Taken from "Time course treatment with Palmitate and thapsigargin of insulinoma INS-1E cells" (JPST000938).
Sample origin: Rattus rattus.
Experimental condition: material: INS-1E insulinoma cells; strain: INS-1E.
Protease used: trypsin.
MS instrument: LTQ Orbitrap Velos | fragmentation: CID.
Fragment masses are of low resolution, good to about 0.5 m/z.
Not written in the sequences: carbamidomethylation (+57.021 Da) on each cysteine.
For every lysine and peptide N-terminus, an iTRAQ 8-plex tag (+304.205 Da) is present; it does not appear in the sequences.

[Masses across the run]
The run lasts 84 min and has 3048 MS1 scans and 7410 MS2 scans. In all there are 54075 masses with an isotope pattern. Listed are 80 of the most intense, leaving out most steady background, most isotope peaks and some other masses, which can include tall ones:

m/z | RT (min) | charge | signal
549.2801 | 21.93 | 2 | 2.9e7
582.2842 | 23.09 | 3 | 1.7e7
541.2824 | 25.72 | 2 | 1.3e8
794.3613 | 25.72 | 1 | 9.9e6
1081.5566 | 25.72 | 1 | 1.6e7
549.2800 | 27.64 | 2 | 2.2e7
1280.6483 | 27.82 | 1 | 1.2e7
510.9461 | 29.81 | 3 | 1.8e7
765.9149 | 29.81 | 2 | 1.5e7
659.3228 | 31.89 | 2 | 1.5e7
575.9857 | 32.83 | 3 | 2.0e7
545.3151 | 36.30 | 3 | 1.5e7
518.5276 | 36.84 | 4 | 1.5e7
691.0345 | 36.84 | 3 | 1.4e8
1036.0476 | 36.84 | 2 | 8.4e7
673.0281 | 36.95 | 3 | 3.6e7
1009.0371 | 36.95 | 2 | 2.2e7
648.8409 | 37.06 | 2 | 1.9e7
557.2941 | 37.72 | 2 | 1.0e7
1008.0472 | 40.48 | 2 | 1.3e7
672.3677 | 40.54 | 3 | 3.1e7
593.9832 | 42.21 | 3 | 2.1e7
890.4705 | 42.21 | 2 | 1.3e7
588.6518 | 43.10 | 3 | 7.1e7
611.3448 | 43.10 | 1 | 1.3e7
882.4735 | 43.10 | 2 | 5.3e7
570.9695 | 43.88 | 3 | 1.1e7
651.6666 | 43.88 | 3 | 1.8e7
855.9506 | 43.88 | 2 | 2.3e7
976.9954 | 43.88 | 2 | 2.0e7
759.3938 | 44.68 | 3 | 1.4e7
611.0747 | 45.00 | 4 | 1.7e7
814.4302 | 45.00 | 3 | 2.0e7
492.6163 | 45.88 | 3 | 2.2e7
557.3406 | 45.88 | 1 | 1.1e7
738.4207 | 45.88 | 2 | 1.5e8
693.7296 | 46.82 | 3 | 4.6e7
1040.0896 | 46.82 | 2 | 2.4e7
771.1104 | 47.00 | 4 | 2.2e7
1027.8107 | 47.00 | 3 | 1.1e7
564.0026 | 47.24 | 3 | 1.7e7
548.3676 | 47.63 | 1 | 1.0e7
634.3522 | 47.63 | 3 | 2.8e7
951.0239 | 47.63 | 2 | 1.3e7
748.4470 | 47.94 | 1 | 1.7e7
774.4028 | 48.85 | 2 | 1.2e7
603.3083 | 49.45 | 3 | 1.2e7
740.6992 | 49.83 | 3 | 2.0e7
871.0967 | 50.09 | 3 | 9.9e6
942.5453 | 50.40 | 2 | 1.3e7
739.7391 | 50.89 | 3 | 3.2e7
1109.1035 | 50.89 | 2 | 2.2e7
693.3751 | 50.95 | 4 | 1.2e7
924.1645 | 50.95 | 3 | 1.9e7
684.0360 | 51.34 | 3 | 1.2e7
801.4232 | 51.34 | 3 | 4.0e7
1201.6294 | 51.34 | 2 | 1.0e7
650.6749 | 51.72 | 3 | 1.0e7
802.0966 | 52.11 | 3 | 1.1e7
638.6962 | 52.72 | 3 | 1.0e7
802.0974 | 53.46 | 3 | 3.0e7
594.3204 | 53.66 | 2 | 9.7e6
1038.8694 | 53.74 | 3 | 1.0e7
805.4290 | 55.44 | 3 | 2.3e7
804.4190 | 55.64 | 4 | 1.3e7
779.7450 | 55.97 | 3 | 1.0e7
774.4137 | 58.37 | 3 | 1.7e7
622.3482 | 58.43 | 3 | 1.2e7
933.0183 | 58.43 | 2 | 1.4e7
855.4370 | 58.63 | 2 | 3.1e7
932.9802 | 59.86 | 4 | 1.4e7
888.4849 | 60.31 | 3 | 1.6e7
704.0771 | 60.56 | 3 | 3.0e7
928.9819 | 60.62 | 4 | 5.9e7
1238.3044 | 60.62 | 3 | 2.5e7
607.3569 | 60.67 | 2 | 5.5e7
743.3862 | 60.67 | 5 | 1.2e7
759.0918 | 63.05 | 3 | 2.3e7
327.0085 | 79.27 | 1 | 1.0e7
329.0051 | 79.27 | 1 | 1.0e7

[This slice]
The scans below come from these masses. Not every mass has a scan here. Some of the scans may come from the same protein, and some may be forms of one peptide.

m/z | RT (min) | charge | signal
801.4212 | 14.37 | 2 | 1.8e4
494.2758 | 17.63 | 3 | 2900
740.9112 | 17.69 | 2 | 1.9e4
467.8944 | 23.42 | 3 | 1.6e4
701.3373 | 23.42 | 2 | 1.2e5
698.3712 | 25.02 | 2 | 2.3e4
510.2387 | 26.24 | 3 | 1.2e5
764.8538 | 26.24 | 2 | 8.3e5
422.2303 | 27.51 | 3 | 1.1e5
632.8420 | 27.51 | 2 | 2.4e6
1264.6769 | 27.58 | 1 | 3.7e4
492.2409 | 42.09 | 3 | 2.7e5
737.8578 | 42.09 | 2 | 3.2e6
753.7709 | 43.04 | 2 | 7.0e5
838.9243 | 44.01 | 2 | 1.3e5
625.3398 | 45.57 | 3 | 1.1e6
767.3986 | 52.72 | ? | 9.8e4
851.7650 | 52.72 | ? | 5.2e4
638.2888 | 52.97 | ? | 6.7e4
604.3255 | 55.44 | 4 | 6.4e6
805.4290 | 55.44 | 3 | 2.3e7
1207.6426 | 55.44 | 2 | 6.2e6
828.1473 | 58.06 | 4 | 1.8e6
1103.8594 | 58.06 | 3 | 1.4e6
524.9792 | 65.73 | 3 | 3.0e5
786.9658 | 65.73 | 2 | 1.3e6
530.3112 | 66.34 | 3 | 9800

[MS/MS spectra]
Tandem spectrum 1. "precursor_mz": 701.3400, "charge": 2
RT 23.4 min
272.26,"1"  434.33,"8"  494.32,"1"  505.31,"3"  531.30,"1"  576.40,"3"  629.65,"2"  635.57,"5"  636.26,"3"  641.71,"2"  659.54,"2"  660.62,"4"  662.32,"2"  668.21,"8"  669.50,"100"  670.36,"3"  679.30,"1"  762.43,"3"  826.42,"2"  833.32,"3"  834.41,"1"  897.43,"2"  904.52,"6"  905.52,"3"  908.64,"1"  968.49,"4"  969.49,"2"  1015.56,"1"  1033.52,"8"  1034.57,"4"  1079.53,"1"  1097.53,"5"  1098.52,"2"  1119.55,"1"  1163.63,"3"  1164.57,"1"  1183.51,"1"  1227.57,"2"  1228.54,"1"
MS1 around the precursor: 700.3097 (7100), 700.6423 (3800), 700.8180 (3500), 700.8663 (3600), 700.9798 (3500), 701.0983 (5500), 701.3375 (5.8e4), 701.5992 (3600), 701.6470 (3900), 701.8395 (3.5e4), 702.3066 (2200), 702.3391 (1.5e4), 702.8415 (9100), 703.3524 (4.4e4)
Assigned peaks: [(494.32, "y4"), (968.49, "y9"), (434.33, "b1"), (505.31, "b2"), (576.40, "b3"), (1227.57, "b9"), (762.43, "b5-H2O"), (969.49, "y9 13C"), (1228.54, "b9 13C")]
Shortlist:
1) EAAM(+15.99)GQGFDR 0.90
Protein: Carnitine O-palmitoyltransferase 2, mitochondrial (Cpt2, P18886, Rattus norvegicus)

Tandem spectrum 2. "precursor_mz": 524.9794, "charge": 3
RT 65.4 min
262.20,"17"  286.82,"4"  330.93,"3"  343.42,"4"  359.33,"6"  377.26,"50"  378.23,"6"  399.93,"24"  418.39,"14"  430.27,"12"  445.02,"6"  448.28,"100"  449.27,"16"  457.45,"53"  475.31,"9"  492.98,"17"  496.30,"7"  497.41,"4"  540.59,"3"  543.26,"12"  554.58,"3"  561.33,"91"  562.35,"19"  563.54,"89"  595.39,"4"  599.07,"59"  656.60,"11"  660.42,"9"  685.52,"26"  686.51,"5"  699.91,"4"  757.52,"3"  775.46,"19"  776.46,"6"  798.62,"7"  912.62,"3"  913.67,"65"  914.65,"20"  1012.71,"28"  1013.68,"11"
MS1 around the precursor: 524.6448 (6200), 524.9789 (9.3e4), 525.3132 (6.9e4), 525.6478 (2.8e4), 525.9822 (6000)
Assigned peaks: [(262.20, "y2"), (377.26, "y3"), (448.28, "y4"), (561.33, "y5"), (660.42, "y6"), (330.93, "y6^2"), (775.46, "y7"), (445.02, "y8^2"), (418.39, "b1"), (475.31, "b2"), (685.52, "b4"), (798.62, "b5"), (399.93, "b5^2"), (913.67, "b6"), (457.45, "b6^2"), (1012.71, "b7"), (563.54, "b8^2"), (599.07, "b9^2"), (656.60, "b10^2"), (699.91, "b11^2"), (359.33, "y3-H2O"), (430.27, "y4-H2O"), (543.26, "y5-H2O"), (757.52, "y7-H2O"), (378.23, "y3 13C"), (449.27, "y4 13C"), (562.35, "y5 13C"), (686.51, "b4 13C"), (776.46, "y7 13C"), (914.65, "b6 13C"), (1013.68, "b7 13C")]
Shortlist:
1) LGPLLDVLADSR 0.99
Protein: Mannosyl-oligosaccharide glucosidase (Mogs, O88941, Rattus norvegicus)

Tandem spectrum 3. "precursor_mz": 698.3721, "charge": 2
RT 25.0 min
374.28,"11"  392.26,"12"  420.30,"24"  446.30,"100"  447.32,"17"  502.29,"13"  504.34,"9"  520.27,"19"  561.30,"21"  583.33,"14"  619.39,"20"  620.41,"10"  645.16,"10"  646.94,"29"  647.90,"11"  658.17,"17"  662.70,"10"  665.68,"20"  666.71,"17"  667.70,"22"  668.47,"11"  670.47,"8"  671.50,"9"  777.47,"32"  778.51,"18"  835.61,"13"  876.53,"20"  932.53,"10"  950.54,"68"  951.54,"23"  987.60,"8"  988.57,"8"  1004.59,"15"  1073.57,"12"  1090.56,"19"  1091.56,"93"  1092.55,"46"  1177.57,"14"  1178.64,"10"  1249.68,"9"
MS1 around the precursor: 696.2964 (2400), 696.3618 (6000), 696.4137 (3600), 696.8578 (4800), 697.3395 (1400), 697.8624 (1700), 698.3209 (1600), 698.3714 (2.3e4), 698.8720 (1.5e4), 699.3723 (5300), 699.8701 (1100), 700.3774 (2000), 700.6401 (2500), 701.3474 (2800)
Assigned peaks: [(446.30, "y4"), (561.30, "y5"), (777.47, "y7"), (876.53, "y8"), (1004.59, "y9"), (392.26, "b1"), (520.27, "b2"), (619.39, "b3"), (835.61, "b5"), (950.54, "b6"), (502.29, "b2-H2O"), (932.53, "b6-H2O"), (1090.56, "b8-H2O"), (1091.56, "b8-NH3"), (447.32, "y4 13C"), (620.41, "b3 13C"), (778.51, "y7 13C"), (951.54, "b6 13C"), (1092.55, "b8-NH3 13C")]
Shortlist:
1) SQVSEDGTLR 0.99
Protein: HID1 domain containing (Hid1, D4A0C3, Rattus norvegicus)

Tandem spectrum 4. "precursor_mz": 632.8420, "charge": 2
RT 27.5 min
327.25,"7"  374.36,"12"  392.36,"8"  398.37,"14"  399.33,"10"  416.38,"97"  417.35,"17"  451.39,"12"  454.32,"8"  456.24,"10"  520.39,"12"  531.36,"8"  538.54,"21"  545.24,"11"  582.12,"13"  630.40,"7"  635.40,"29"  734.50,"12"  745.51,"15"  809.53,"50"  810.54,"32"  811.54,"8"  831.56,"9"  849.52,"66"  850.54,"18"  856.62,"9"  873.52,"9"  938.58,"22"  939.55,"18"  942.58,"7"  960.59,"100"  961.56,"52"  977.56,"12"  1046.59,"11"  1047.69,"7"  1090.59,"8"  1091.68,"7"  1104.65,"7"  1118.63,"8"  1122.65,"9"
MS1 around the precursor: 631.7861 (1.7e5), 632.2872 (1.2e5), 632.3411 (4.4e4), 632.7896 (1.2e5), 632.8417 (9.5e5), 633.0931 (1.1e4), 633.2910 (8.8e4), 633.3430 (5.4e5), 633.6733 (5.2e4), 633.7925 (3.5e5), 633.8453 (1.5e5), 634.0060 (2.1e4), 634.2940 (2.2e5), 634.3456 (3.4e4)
Assigned peaks: [(416.38, "y3"), (531.36, "y4"), (630.40, "y5"), (745.51, "y6"), (873.52, "y7"), (392.36, "b1"), (520.39, "b2"), (635.40, "b3"), (734.50, "b4"), (849.52, "b5"), (977.56, "b6"), (1090.59, "b7"), (398.37, "y3-H2O"), (831.56, "b5-H2O"), (960.59, "b6-NH3"), (417.35, "y3 13C"), (850.54, "b5 13C"), (961.56, "b6-NH3 13C"), (1091.68, "b7 13C")]
Shortlist:
1) SQDVDQLR 0.99
Protein: Sister chromatid cohesion protein PDS5 homolog A (Pds5a, A4L9P7, Rattus norvegicus)

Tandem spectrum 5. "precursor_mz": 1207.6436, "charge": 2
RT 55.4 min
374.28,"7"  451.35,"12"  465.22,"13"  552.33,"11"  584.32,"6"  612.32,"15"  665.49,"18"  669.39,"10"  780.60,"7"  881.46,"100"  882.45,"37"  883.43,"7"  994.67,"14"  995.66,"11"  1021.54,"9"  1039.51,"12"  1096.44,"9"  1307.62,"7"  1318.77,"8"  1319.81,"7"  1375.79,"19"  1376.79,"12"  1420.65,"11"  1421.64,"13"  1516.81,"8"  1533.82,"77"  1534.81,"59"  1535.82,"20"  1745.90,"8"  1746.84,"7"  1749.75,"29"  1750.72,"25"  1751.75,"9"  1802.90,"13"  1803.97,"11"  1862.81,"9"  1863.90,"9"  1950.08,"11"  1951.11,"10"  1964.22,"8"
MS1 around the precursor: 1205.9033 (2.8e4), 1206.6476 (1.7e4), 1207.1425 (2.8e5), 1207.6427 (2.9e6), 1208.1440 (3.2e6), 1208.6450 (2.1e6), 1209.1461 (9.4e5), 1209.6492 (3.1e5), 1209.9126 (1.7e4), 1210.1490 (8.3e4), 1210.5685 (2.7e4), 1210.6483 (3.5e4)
Assigned peaks: [(451.35, "y1"), (552.33, "y2"), (665.49, "y3"), (780.60, "y4"), (994.67, "y6"), (1318.77, "y9"), (1375.79, "y10"), (1745.90, "y14"), (1802.90, "y15"), (1950.08, "y16"), (465.22, "b1"), (612.32, "b2"), (669.39, "b3"), (1039.51, "b7"), (1096.44, "b8"), (1307.62, "b10"), (1420.65, "b11"), (1749.75, "b14"), (1862.81, "b15"), (1021.54, "b7-H2O"), (584.32, "a2"), (881.46, "b5 or y5"), (1533.82, "y12 or b12"), (995.66, "y6 13C"), (1319.81, "y9 13C"), (1376.79, "y10 13C"), (1746.84, "y14 13C"), (1750.72, "b14 13C"), (1803.97, "y15 13C"), (1863.90, "b15 13C"), (1951.11, "y16 13C")]
Shortlist:
1) CFGPDGTGPNILTDITK 0.99
Protein: Elongation factor 2 (Eef2, P05197, Rattus norvegicus)

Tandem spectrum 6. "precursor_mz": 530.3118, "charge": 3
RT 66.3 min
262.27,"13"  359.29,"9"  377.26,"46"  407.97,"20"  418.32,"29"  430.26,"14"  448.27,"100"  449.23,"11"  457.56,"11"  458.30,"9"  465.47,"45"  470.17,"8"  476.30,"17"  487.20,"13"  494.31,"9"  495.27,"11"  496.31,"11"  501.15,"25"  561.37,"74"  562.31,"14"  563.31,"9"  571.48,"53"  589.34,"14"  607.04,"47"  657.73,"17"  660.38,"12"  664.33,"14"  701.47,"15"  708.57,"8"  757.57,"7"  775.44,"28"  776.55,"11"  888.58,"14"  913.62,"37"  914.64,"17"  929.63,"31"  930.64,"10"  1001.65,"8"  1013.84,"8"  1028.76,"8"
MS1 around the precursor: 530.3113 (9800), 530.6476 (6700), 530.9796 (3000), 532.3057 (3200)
Relative to scan 2, this peptide measures about 16.00 Da heavier. Shared peaks include scan 2's b1, y2, y3, y4, y5, y6 and y7. Shifted by that mass, divided by the ion's charge: scan 2's b4 to 701.47, b5^2 to 407.97, b6 to 929.63, b6^2 to 465.47, b7 to 1028.76.
Assigned peaks: [(262.27, "y2"), (377.26, "y3"), (448.27, "y4"), (561.37, "y5"), (660.38, "y6"), (775.44, "y7"), (888.58, "y8"), (1001.65, "y9"), (501.15, "y9^2"), (418.32, "b1"), (701.47, "b4"), (407.97, "b5^2"), (929.63, "b6"), (465.47, "b6^2"), (1028.76, "b7"), (571.48, "b8^2"), (607.04, "b9^2"), (664.33, "b10^2"), (359.29, "y3-H2O"), (430.26, "y4-H2O"), (757.57, "y7-H2O"), (449.23, "y4 13C"), (562.31, "y5 13C"), (776.55, "y7 13C"), (930.64, "b6 13C")]
Shortlist:
1) LGP(+15.99)LLDVLADSR 0.70
Protein: Mannosyl-oligosaccharide glucosidase (Mogs, O88941, Rattus norvegicus), if the peptide is right

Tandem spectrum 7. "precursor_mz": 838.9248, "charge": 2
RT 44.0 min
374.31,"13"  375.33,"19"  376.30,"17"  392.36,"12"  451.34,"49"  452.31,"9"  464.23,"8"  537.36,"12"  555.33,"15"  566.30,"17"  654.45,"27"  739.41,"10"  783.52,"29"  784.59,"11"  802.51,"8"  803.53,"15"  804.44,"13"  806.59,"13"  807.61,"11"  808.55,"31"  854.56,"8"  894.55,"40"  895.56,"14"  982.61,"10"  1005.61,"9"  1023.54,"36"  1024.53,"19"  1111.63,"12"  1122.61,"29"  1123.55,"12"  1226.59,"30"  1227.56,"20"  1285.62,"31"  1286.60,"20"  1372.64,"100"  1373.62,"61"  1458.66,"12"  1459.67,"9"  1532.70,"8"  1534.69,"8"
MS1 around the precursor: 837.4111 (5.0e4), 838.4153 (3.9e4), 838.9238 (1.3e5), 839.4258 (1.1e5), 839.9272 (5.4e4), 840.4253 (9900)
Assigned peaks: [(451.34, "y3"), (566.30, "y4"), (894.55, "y7"), (1023.54, "y8"), (1122.61, "y9"), (1285.62, "y10"), (392.36, "b1"), (555.33, "b2"), (654.45, "b3"), (783.52, "b4"), (854.56, "b5"), (982.61, "b6"), (1111.63, "b7"), (1226.59, "b8"), (1005.61, "y8-H2O"), (537.36, "b2-H2O"), (1372.64, "b9-NH3"), (452.31, "y3 13C"), (784.59, "b4 13C"), (895.56, "y7 13C"), (1024.53, "y8 13C"), (1123.55, "y9 13C"), (1227.56, "b8 13C"), (1286.60, "y10 13C"), (1373.62, "b9-NH3 13C")]
Shortlist:
1) SYVEAQEDYLR 0.99
Protein: Nuclear receptor co-repressor 2 (Ncor2, A0A0G2JU91, Rattus norvegicus)

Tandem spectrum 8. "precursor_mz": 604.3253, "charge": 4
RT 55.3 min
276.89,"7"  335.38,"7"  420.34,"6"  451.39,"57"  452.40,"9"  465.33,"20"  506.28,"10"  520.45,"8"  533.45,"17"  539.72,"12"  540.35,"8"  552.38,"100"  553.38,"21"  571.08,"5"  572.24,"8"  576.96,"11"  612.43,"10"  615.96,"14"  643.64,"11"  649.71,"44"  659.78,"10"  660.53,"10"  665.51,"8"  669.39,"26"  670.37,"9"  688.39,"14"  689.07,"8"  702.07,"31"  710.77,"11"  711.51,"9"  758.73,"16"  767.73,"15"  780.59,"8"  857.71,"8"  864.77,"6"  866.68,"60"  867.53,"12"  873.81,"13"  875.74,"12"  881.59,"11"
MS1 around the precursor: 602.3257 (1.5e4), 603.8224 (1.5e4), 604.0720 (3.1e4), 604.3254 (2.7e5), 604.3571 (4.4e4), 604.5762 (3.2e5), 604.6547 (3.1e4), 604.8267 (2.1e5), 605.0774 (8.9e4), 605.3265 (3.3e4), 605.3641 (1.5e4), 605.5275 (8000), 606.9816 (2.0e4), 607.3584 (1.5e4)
Same neutral mass as scan 5, in a different charge state and at about the same time. Recurring here: that scan's b1, b2, b3, y1, y2, y3 and y4.
Assigned peaks: [(451.39, "y1"), (552.38, "y2"), (276.89, "y2^2"), (665.51, "y3"), (780.59, "y4"), (881.59, "y5"), (688.39, "y10^2"), (873.81, "y14^2"), (465.33, "b1"), (612.43, "b2"), (669.39, "b3"), (335.38, "b3^2"), (520.45, "b7^2"), (710.77, "b11^2"), (875.74, "b14^2"), (864.77, "y14-H2O^2"), (702.07, "b11-H2O^2"), (866.68, "b14-H2O^2"), (758.73, "y12-H2O^2 or b12-H2O^2"), (767.73, "y12^2 or b12^2"), (452.40, "y1 13C"), (553.38, "y2 13C"), (670.37, "b3 13C")]
Shortlist:
1) CFGPDGTGPNILTDITK 0.99
Protein: Elongation factor 2 (Eef2, P05197, Rattus norvegicus)

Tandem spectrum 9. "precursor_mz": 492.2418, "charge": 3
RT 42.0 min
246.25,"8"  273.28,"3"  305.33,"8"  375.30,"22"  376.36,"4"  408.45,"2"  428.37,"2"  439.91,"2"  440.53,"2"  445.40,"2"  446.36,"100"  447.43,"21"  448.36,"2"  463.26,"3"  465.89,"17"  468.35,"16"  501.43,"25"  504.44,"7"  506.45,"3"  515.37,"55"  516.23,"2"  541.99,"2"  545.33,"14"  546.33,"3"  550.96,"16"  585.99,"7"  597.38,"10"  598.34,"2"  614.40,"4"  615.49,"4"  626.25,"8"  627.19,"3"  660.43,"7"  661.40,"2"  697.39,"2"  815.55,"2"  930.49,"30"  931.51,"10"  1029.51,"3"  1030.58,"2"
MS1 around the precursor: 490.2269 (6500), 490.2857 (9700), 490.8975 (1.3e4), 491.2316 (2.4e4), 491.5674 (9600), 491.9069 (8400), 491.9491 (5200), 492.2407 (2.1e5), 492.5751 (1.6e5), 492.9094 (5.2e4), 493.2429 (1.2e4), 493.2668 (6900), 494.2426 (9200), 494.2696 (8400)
Assigned peaks: [(246.25, "y2"), (375.30, "y3"), (446.36, "y4"), (545.33, "y5"), (273.28, "y5^2"), (660.43, "y6"), (439.91, "y7^2"), (504.44, "y8^2"), (468.35, "b1"), (597.38, "b2"), (815.55, "b3"), (930.49, "b4"), (465.89, "b4^2"), (1029.51, "b5"), (515.37, "b5^2"), (550.96, "b6^2"), (615.49, "b7^2"), (506.45, "b5-H2O^2"), (541.99, "b6-H2O^2"), (376.36, "y3 13C"), (447.43, "y4 13C"), (546.33, "y5 13C"), (598.34, "b2 13C"), (661.40, "y6 13C"), (931.51, "b4 13C"), (1030.58, "b5 13C")]
Shortlist:
1) YEW(+31.99)DVAEAR 0.90
Protein: Elongation factor 2 (Eef2, P05197, Rattus norvegicus)

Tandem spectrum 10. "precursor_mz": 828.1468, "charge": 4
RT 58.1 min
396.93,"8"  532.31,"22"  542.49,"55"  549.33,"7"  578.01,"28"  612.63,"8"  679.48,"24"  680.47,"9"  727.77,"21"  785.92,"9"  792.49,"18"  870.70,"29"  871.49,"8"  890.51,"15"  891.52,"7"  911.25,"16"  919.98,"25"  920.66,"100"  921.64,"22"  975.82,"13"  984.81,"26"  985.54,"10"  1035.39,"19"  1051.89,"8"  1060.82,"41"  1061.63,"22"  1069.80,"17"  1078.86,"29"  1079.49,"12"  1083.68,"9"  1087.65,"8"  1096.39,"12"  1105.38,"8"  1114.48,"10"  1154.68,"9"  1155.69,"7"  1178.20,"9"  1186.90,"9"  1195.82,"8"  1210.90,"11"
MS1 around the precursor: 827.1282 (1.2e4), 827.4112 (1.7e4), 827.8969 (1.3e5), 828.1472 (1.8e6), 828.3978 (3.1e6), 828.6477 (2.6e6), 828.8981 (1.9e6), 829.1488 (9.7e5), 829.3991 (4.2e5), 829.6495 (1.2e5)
Assigned peaks: [(549.33, "y4"), (890.51, "y7"), (870.70, "y14^2"), (919.98, "y15^2"), (984.81, "y16^2"), (1035.39, "y17^2"), (1078.86, "y18^2"), (1114.48, "y19^2"), (1195.82, "y20^2"), (679.48, "b3"), (792.49, "b4"), (920.66, "b5"), (1083.68, "b6"), (1154.68, "b7"), (578.01, "b7^2"), (1210.90, "b18^2"), (532.31, "b2 or y4-NH3"), (542.49, "y13^3 or b6^2"), (680.47, "b3 13C"), (891.52, "y7 13C"), (921.64, "b5 13C"), (1155.69, "b7 13C")]
Shortlist:
1) NIFLQYASTEVDGEHYM(+15.99)TPEDFVQR 0.99
Protein: Solute carrier family 25 member 12 (Slc25a12, A0A8W1B2M1, Rattus norvegicus)

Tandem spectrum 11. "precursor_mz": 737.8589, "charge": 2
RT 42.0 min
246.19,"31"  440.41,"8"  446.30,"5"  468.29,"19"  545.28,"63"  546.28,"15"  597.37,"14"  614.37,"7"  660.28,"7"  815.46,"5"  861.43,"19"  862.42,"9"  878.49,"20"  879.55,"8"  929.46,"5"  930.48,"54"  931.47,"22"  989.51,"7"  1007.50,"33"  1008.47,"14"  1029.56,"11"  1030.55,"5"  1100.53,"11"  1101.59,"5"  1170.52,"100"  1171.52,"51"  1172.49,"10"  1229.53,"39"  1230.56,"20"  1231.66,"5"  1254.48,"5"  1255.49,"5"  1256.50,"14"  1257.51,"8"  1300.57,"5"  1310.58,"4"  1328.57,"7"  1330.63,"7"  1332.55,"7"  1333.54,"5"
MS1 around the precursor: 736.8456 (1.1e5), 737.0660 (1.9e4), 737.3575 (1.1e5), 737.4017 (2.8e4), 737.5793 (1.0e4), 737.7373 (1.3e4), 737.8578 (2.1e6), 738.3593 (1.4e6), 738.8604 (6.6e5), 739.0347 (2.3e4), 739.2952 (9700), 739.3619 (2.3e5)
The same neutral mass as scan 9, in a different charge state and at about the same time. Shared peaks include scan 9's b2, b3, b4, b5, y2, y4, y5 and y6.
Assigned peaks: [(246.19, "y2"), (446.30, "y4"), (545.28, "y5"), (660.28, "y6"), (878.49, "y7"), (1007.50, "y8"), (468.29, "b1"), (597.37, "b2"), (815.46, "b3"), (930.48, "b4"), (1029.56, "b5"), (1100.53, "b6"), (1229.53, "b7"), (1300.57, "b8"), (861.43, "y7-NH3"), (989.51, "y8-H2O"), (440.41, "a1"), (546.28, "y5 13C"), (862.42, "y7-NH3 13C"), (879.55, "y7 13C"), (931.47, "b4 13C"), (1008.47, "y8 13C"), (1030.55, "b5 13C"), (1101.59, "b6 13C"), (1230.56, "b7 13C")]
Shortlist:
1) YEW(+31.99)DVAEAR 0.90
Protein: Elongation factor 2 (Eef2, P05197, Rattus norvegicus)

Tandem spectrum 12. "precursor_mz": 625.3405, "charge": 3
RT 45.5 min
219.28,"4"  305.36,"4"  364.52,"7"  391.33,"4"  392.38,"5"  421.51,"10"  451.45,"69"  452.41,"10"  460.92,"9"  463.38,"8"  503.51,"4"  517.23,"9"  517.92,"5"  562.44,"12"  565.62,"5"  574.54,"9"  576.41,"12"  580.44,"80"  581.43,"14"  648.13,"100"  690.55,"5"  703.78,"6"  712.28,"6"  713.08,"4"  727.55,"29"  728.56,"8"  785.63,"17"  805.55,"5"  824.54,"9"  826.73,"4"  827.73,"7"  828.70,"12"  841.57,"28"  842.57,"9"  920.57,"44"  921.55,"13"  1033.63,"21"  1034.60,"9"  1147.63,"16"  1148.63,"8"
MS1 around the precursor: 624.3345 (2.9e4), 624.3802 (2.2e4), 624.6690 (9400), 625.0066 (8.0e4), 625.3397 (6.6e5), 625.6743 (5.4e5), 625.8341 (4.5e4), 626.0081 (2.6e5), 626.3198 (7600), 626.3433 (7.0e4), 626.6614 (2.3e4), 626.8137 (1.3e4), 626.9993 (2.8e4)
Assigned peaks: [(451.45, "y1"), (580.44, "y2"), (727.55, "y3"), (841.57, "y4"), (421.51, "y4^2"), (392.38, "b1"), (463.38, "b2"), (576.41, "b3"), (690.55, "b4"), (805.55, "b5"), (920.57, "b6"), (460.92, "b6^2"), (1033.63, "b7"), (517.23, "b7^2"), (1147.63, "b8"), (574.54, "b8^2"), (648.13, "b9^2"), (562.44, "y2-H2O"), (824.54, "y4-NH3"), (565.62, "b8-H2O^2"), (452.41, "y1 13C"), (581.43, "y2 13C"), (728.56, "y3 13C"), (842.57, "y4 13C"), (921.55, "b6 13C"), (1034.60, "b7 13C"), (1148.63, "b8 13C")]
Shortlist:
1) SALNDDINFEK 0.99
Protein: Serum response factor-binding protein 1 (Srfbp1, Q66H19, Rattus norvegicus)

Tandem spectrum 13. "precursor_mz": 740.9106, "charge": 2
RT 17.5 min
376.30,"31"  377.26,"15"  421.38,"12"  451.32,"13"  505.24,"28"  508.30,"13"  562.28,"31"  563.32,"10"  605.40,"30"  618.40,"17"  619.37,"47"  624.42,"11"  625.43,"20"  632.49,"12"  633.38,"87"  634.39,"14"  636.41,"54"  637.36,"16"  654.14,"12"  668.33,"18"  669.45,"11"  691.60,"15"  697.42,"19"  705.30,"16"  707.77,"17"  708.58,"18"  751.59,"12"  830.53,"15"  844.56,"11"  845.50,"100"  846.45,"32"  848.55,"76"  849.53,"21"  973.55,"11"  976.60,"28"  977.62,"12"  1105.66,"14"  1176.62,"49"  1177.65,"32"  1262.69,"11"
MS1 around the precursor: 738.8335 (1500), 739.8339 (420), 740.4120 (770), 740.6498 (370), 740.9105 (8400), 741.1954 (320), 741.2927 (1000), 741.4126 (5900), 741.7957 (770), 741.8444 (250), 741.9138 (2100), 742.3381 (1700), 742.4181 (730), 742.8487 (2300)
Assigned peaks: [(451.32, "y1"), (508.30, "y2"), (636.41, "y3"), (751.59, "y4"), (848.55, "y5"), (976.60, "y7"), (1105.66, "y8"), (376.30, "b1"), (505.24, "b2"), (562.28, "b3"), (633.38, "b4"), (845.50, "b6"), (973.55, "b7"), (618.40, "y3-H2O"), (619.37, "y3-NH3"), (830.53, "y5-H2O"), (605.40, "a4"), (563.32, "b3 13C"), (634.39, "b4 13C"), (637.36, "y3 13C"), (846.45, "b6 13C"), (849.53, "y5 13C"), (977.62, "y7 13C")]
Shortlist:
1) AEGAPN(+0.98)QGK 0.98
Protein: Ribosome-binding protein 1 (Rrbp1, F1M853, Rattus norvegicus)

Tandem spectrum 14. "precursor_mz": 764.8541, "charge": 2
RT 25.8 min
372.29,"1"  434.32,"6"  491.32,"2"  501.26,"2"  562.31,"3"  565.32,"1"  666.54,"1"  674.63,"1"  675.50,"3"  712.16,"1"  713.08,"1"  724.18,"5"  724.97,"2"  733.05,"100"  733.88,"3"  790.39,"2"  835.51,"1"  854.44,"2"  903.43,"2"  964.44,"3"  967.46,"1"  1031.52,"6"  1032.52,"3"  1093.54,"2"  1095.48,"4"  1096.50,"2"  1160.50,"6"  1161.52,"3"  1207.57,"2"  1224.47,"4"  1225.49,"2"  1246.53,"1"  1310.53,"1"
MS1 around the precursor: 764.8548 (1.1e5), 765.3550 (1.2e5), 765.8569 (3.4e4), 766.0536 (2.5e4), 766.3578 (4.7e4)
Assigned peaks: [(1095.48, "y9"), (434.32, "b1"), (491.32, "b2"), (562.31, "b3"), (675.50, "b4"), (964.44, "b6"), (1093.54, "b7"), (1207.57, "b8"), (1096.50, "y9 13C")]
Shortlist:
1) EGALCEENM(+15.99)R 0.90
Protein: Elongation factor 2 (Eef2, P05197, Rattus norvegicus)

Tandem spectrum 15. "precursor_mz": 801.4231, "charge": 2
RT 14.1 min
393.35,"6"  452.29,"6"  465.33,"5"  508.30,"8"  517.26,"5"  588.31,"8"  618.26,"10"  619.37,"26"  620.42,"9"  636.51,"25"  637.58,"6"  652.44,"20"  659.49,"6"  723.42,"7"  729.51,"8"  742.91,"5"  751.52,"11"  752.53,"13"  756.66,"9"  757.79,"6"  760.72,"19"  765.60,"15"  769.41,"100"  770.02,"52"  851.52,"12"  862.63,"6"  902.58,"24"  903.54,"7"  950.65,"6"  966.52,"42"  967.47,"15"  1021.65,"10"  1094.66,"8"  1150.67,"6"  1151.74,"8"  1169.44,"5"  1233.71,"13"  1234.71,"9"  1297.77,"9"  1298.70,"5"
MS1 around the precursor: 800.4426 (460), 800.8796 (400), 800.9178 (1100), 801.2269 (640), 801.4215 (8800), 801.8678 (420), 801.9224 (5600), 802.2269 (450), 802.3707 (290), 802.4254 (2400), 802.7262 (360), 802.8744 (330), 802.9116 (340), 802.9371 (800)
Assigned peaks: [(508.30, "y2"), (636.51, "y3"), (751.52, "y4"), (950.65, "y6"), (1021.65, "y7"), (1150.67, "y8"), (452.29, "b1"), (652.44, "b3"), (723.42, "b4"), (851.52, "b5"), (966.52, "b6"), (1094.66, "b7"), (1151.74, "b8"), (619.37, "y3-NH3"), (862.63, "y5-NH3"), (620.42, "y3-NH3 13C"), (637.58, "y3 13C"), (967.47, "b6 13C")]
Shortlist:
1) M(+15.99)EAAQN(+0.98)QGK 0.99
Protein: Ribosome-binding protein 1 (Rrbp1, F1M853, Rattus norvegicus)

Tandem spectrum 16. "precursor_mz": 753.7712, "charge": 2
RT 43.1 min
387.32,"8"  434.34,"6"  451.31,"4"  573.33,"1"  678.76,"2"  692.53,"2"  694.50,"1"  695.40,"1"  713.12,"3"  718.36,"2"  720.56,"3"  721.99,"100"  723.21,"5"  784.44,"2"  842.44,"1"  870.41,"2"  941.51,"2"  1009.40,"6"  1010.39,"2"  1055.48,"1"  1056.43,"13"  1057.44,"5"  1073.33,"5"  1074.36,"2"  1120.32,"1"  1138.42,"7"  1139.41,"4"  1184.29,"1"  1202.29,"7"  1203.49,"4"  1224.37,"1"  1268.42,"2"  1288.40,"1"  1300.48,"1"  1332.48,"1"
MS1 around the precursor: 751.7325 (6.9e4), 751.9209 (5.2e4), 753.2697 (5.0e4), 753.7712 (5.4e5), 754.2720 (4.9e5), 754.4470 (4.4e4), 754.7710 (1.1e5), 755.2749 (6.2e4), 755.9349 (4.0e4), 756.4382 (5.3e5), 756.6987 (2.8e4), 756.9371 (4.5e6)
Assigned peaks: nothing assigned
Shortlist: unknown

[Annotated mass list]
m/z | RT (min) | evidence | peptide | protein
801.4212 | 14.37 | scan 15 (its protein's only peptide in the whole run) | M(+15.99)EAAQN(+0.98)QGK | Rrbp1 (rests on one peptide)
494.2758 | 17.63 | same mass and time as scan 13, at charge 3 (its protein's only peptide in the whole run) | AEGAPN(+0.98)QGK | Rrbp1 (rests on one peptide)
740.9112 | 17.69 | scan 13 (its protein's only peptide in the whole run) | AEGAPN(+0.98)QGK | Rrbp1 (rests on one peptide)
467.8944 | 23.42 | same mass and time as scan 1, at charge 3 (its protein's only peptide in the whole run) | EAAM(+15.99)GQGFDR | Cpt2 (rests on one peptide)
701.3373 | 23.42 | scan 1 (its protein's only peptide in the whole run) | EAAM(+15.99)GQGFDR | Cpt2 (rests on one peptide)
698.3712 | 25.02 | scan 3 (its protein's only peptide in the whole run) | SQVSEDGTLR | Hid1 (rests on one peptide)
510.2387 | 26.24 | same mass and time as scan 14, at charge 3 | EGALCEENM(+15.99)R | Eef2
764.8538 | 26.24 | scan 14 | EGALCEENM(+15.99)R | Eef2
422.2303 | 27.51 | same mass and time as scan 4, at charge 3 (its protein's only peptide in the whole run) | SQDVDQLR | Pds5a (rests on one peptide)
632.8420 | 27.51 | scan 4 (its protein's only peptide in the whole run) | SQDVDQLR | Pds5a (rests on one peptide)
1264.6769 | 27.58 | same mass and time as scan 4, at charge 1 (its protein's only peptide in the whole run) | SQDVDQLR | Pds5a (rests on one peptide)
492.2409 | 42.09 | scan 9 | YEW(+31.99)DVAEAR | Eef2
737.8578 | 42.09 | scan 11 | YEW(+31.99)DVAEAR | Eef2
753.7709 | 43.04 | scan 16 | unknown | -
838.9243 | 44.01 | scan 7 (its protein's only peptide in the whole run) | SYVEAQEDYLR | Ncor2 (rests on one peptide)
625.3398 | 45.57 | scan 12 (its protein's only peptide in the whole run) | SALNDDINFEK | Srfbp1 (rests on one peptide)
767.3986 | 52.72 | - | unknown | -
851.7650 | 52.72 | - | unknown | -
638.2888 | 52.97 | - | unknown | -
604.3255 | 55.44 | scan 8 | CFGPDGTGPNILTDITK | Eef2
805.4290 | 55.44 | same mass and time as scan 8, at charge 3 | CFGPDGTGPNILTDITK | Eef2
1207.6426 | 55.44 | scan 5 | CFGPDGTGPNILTDITK | Eef2
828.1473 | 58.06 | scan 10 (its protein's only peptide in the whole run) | NIFLQYASTEVDGEHYM(+15.99)TPEDFVQR | Slc25a12 (rests on one peptide)
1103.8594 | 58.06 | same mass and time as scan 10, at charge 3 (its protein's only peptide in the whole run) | NIFLQYASTEVDGEHYM(+15.99)TPEDFVQR | Slc25a12 (rests on one peptide)
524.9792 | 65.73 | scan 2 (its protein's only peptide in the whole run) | LGPLLDVLADSR | Mogs (rests on one peptide)
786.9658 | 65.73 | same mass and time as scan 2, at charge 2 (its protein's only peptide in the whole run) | LGPLLDVLADSR | Mogs (rests on one peptide)
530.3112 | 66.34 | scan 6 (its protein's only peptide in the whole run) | LGP(+15.99)LLDVLADSR (uncertain) | Mogs, if the peptide is right (rests on one peptide)

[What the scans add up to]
- Scans 5, 8, 9, 11 and 14: 3 peptides of Elongation factor 2 (Eef2, P05197, Rattus norvegicus). These scans cover residues 639-647, 651-667 and 689-698 of its 858 residues.
- Scans 13 and 15: 2 peptides of Ribosome-binding protein 1 (Rrbp1, F1M853, Rattus norvegicus). These scans cover residues 542-550 and 622-630 of its 1453 residues.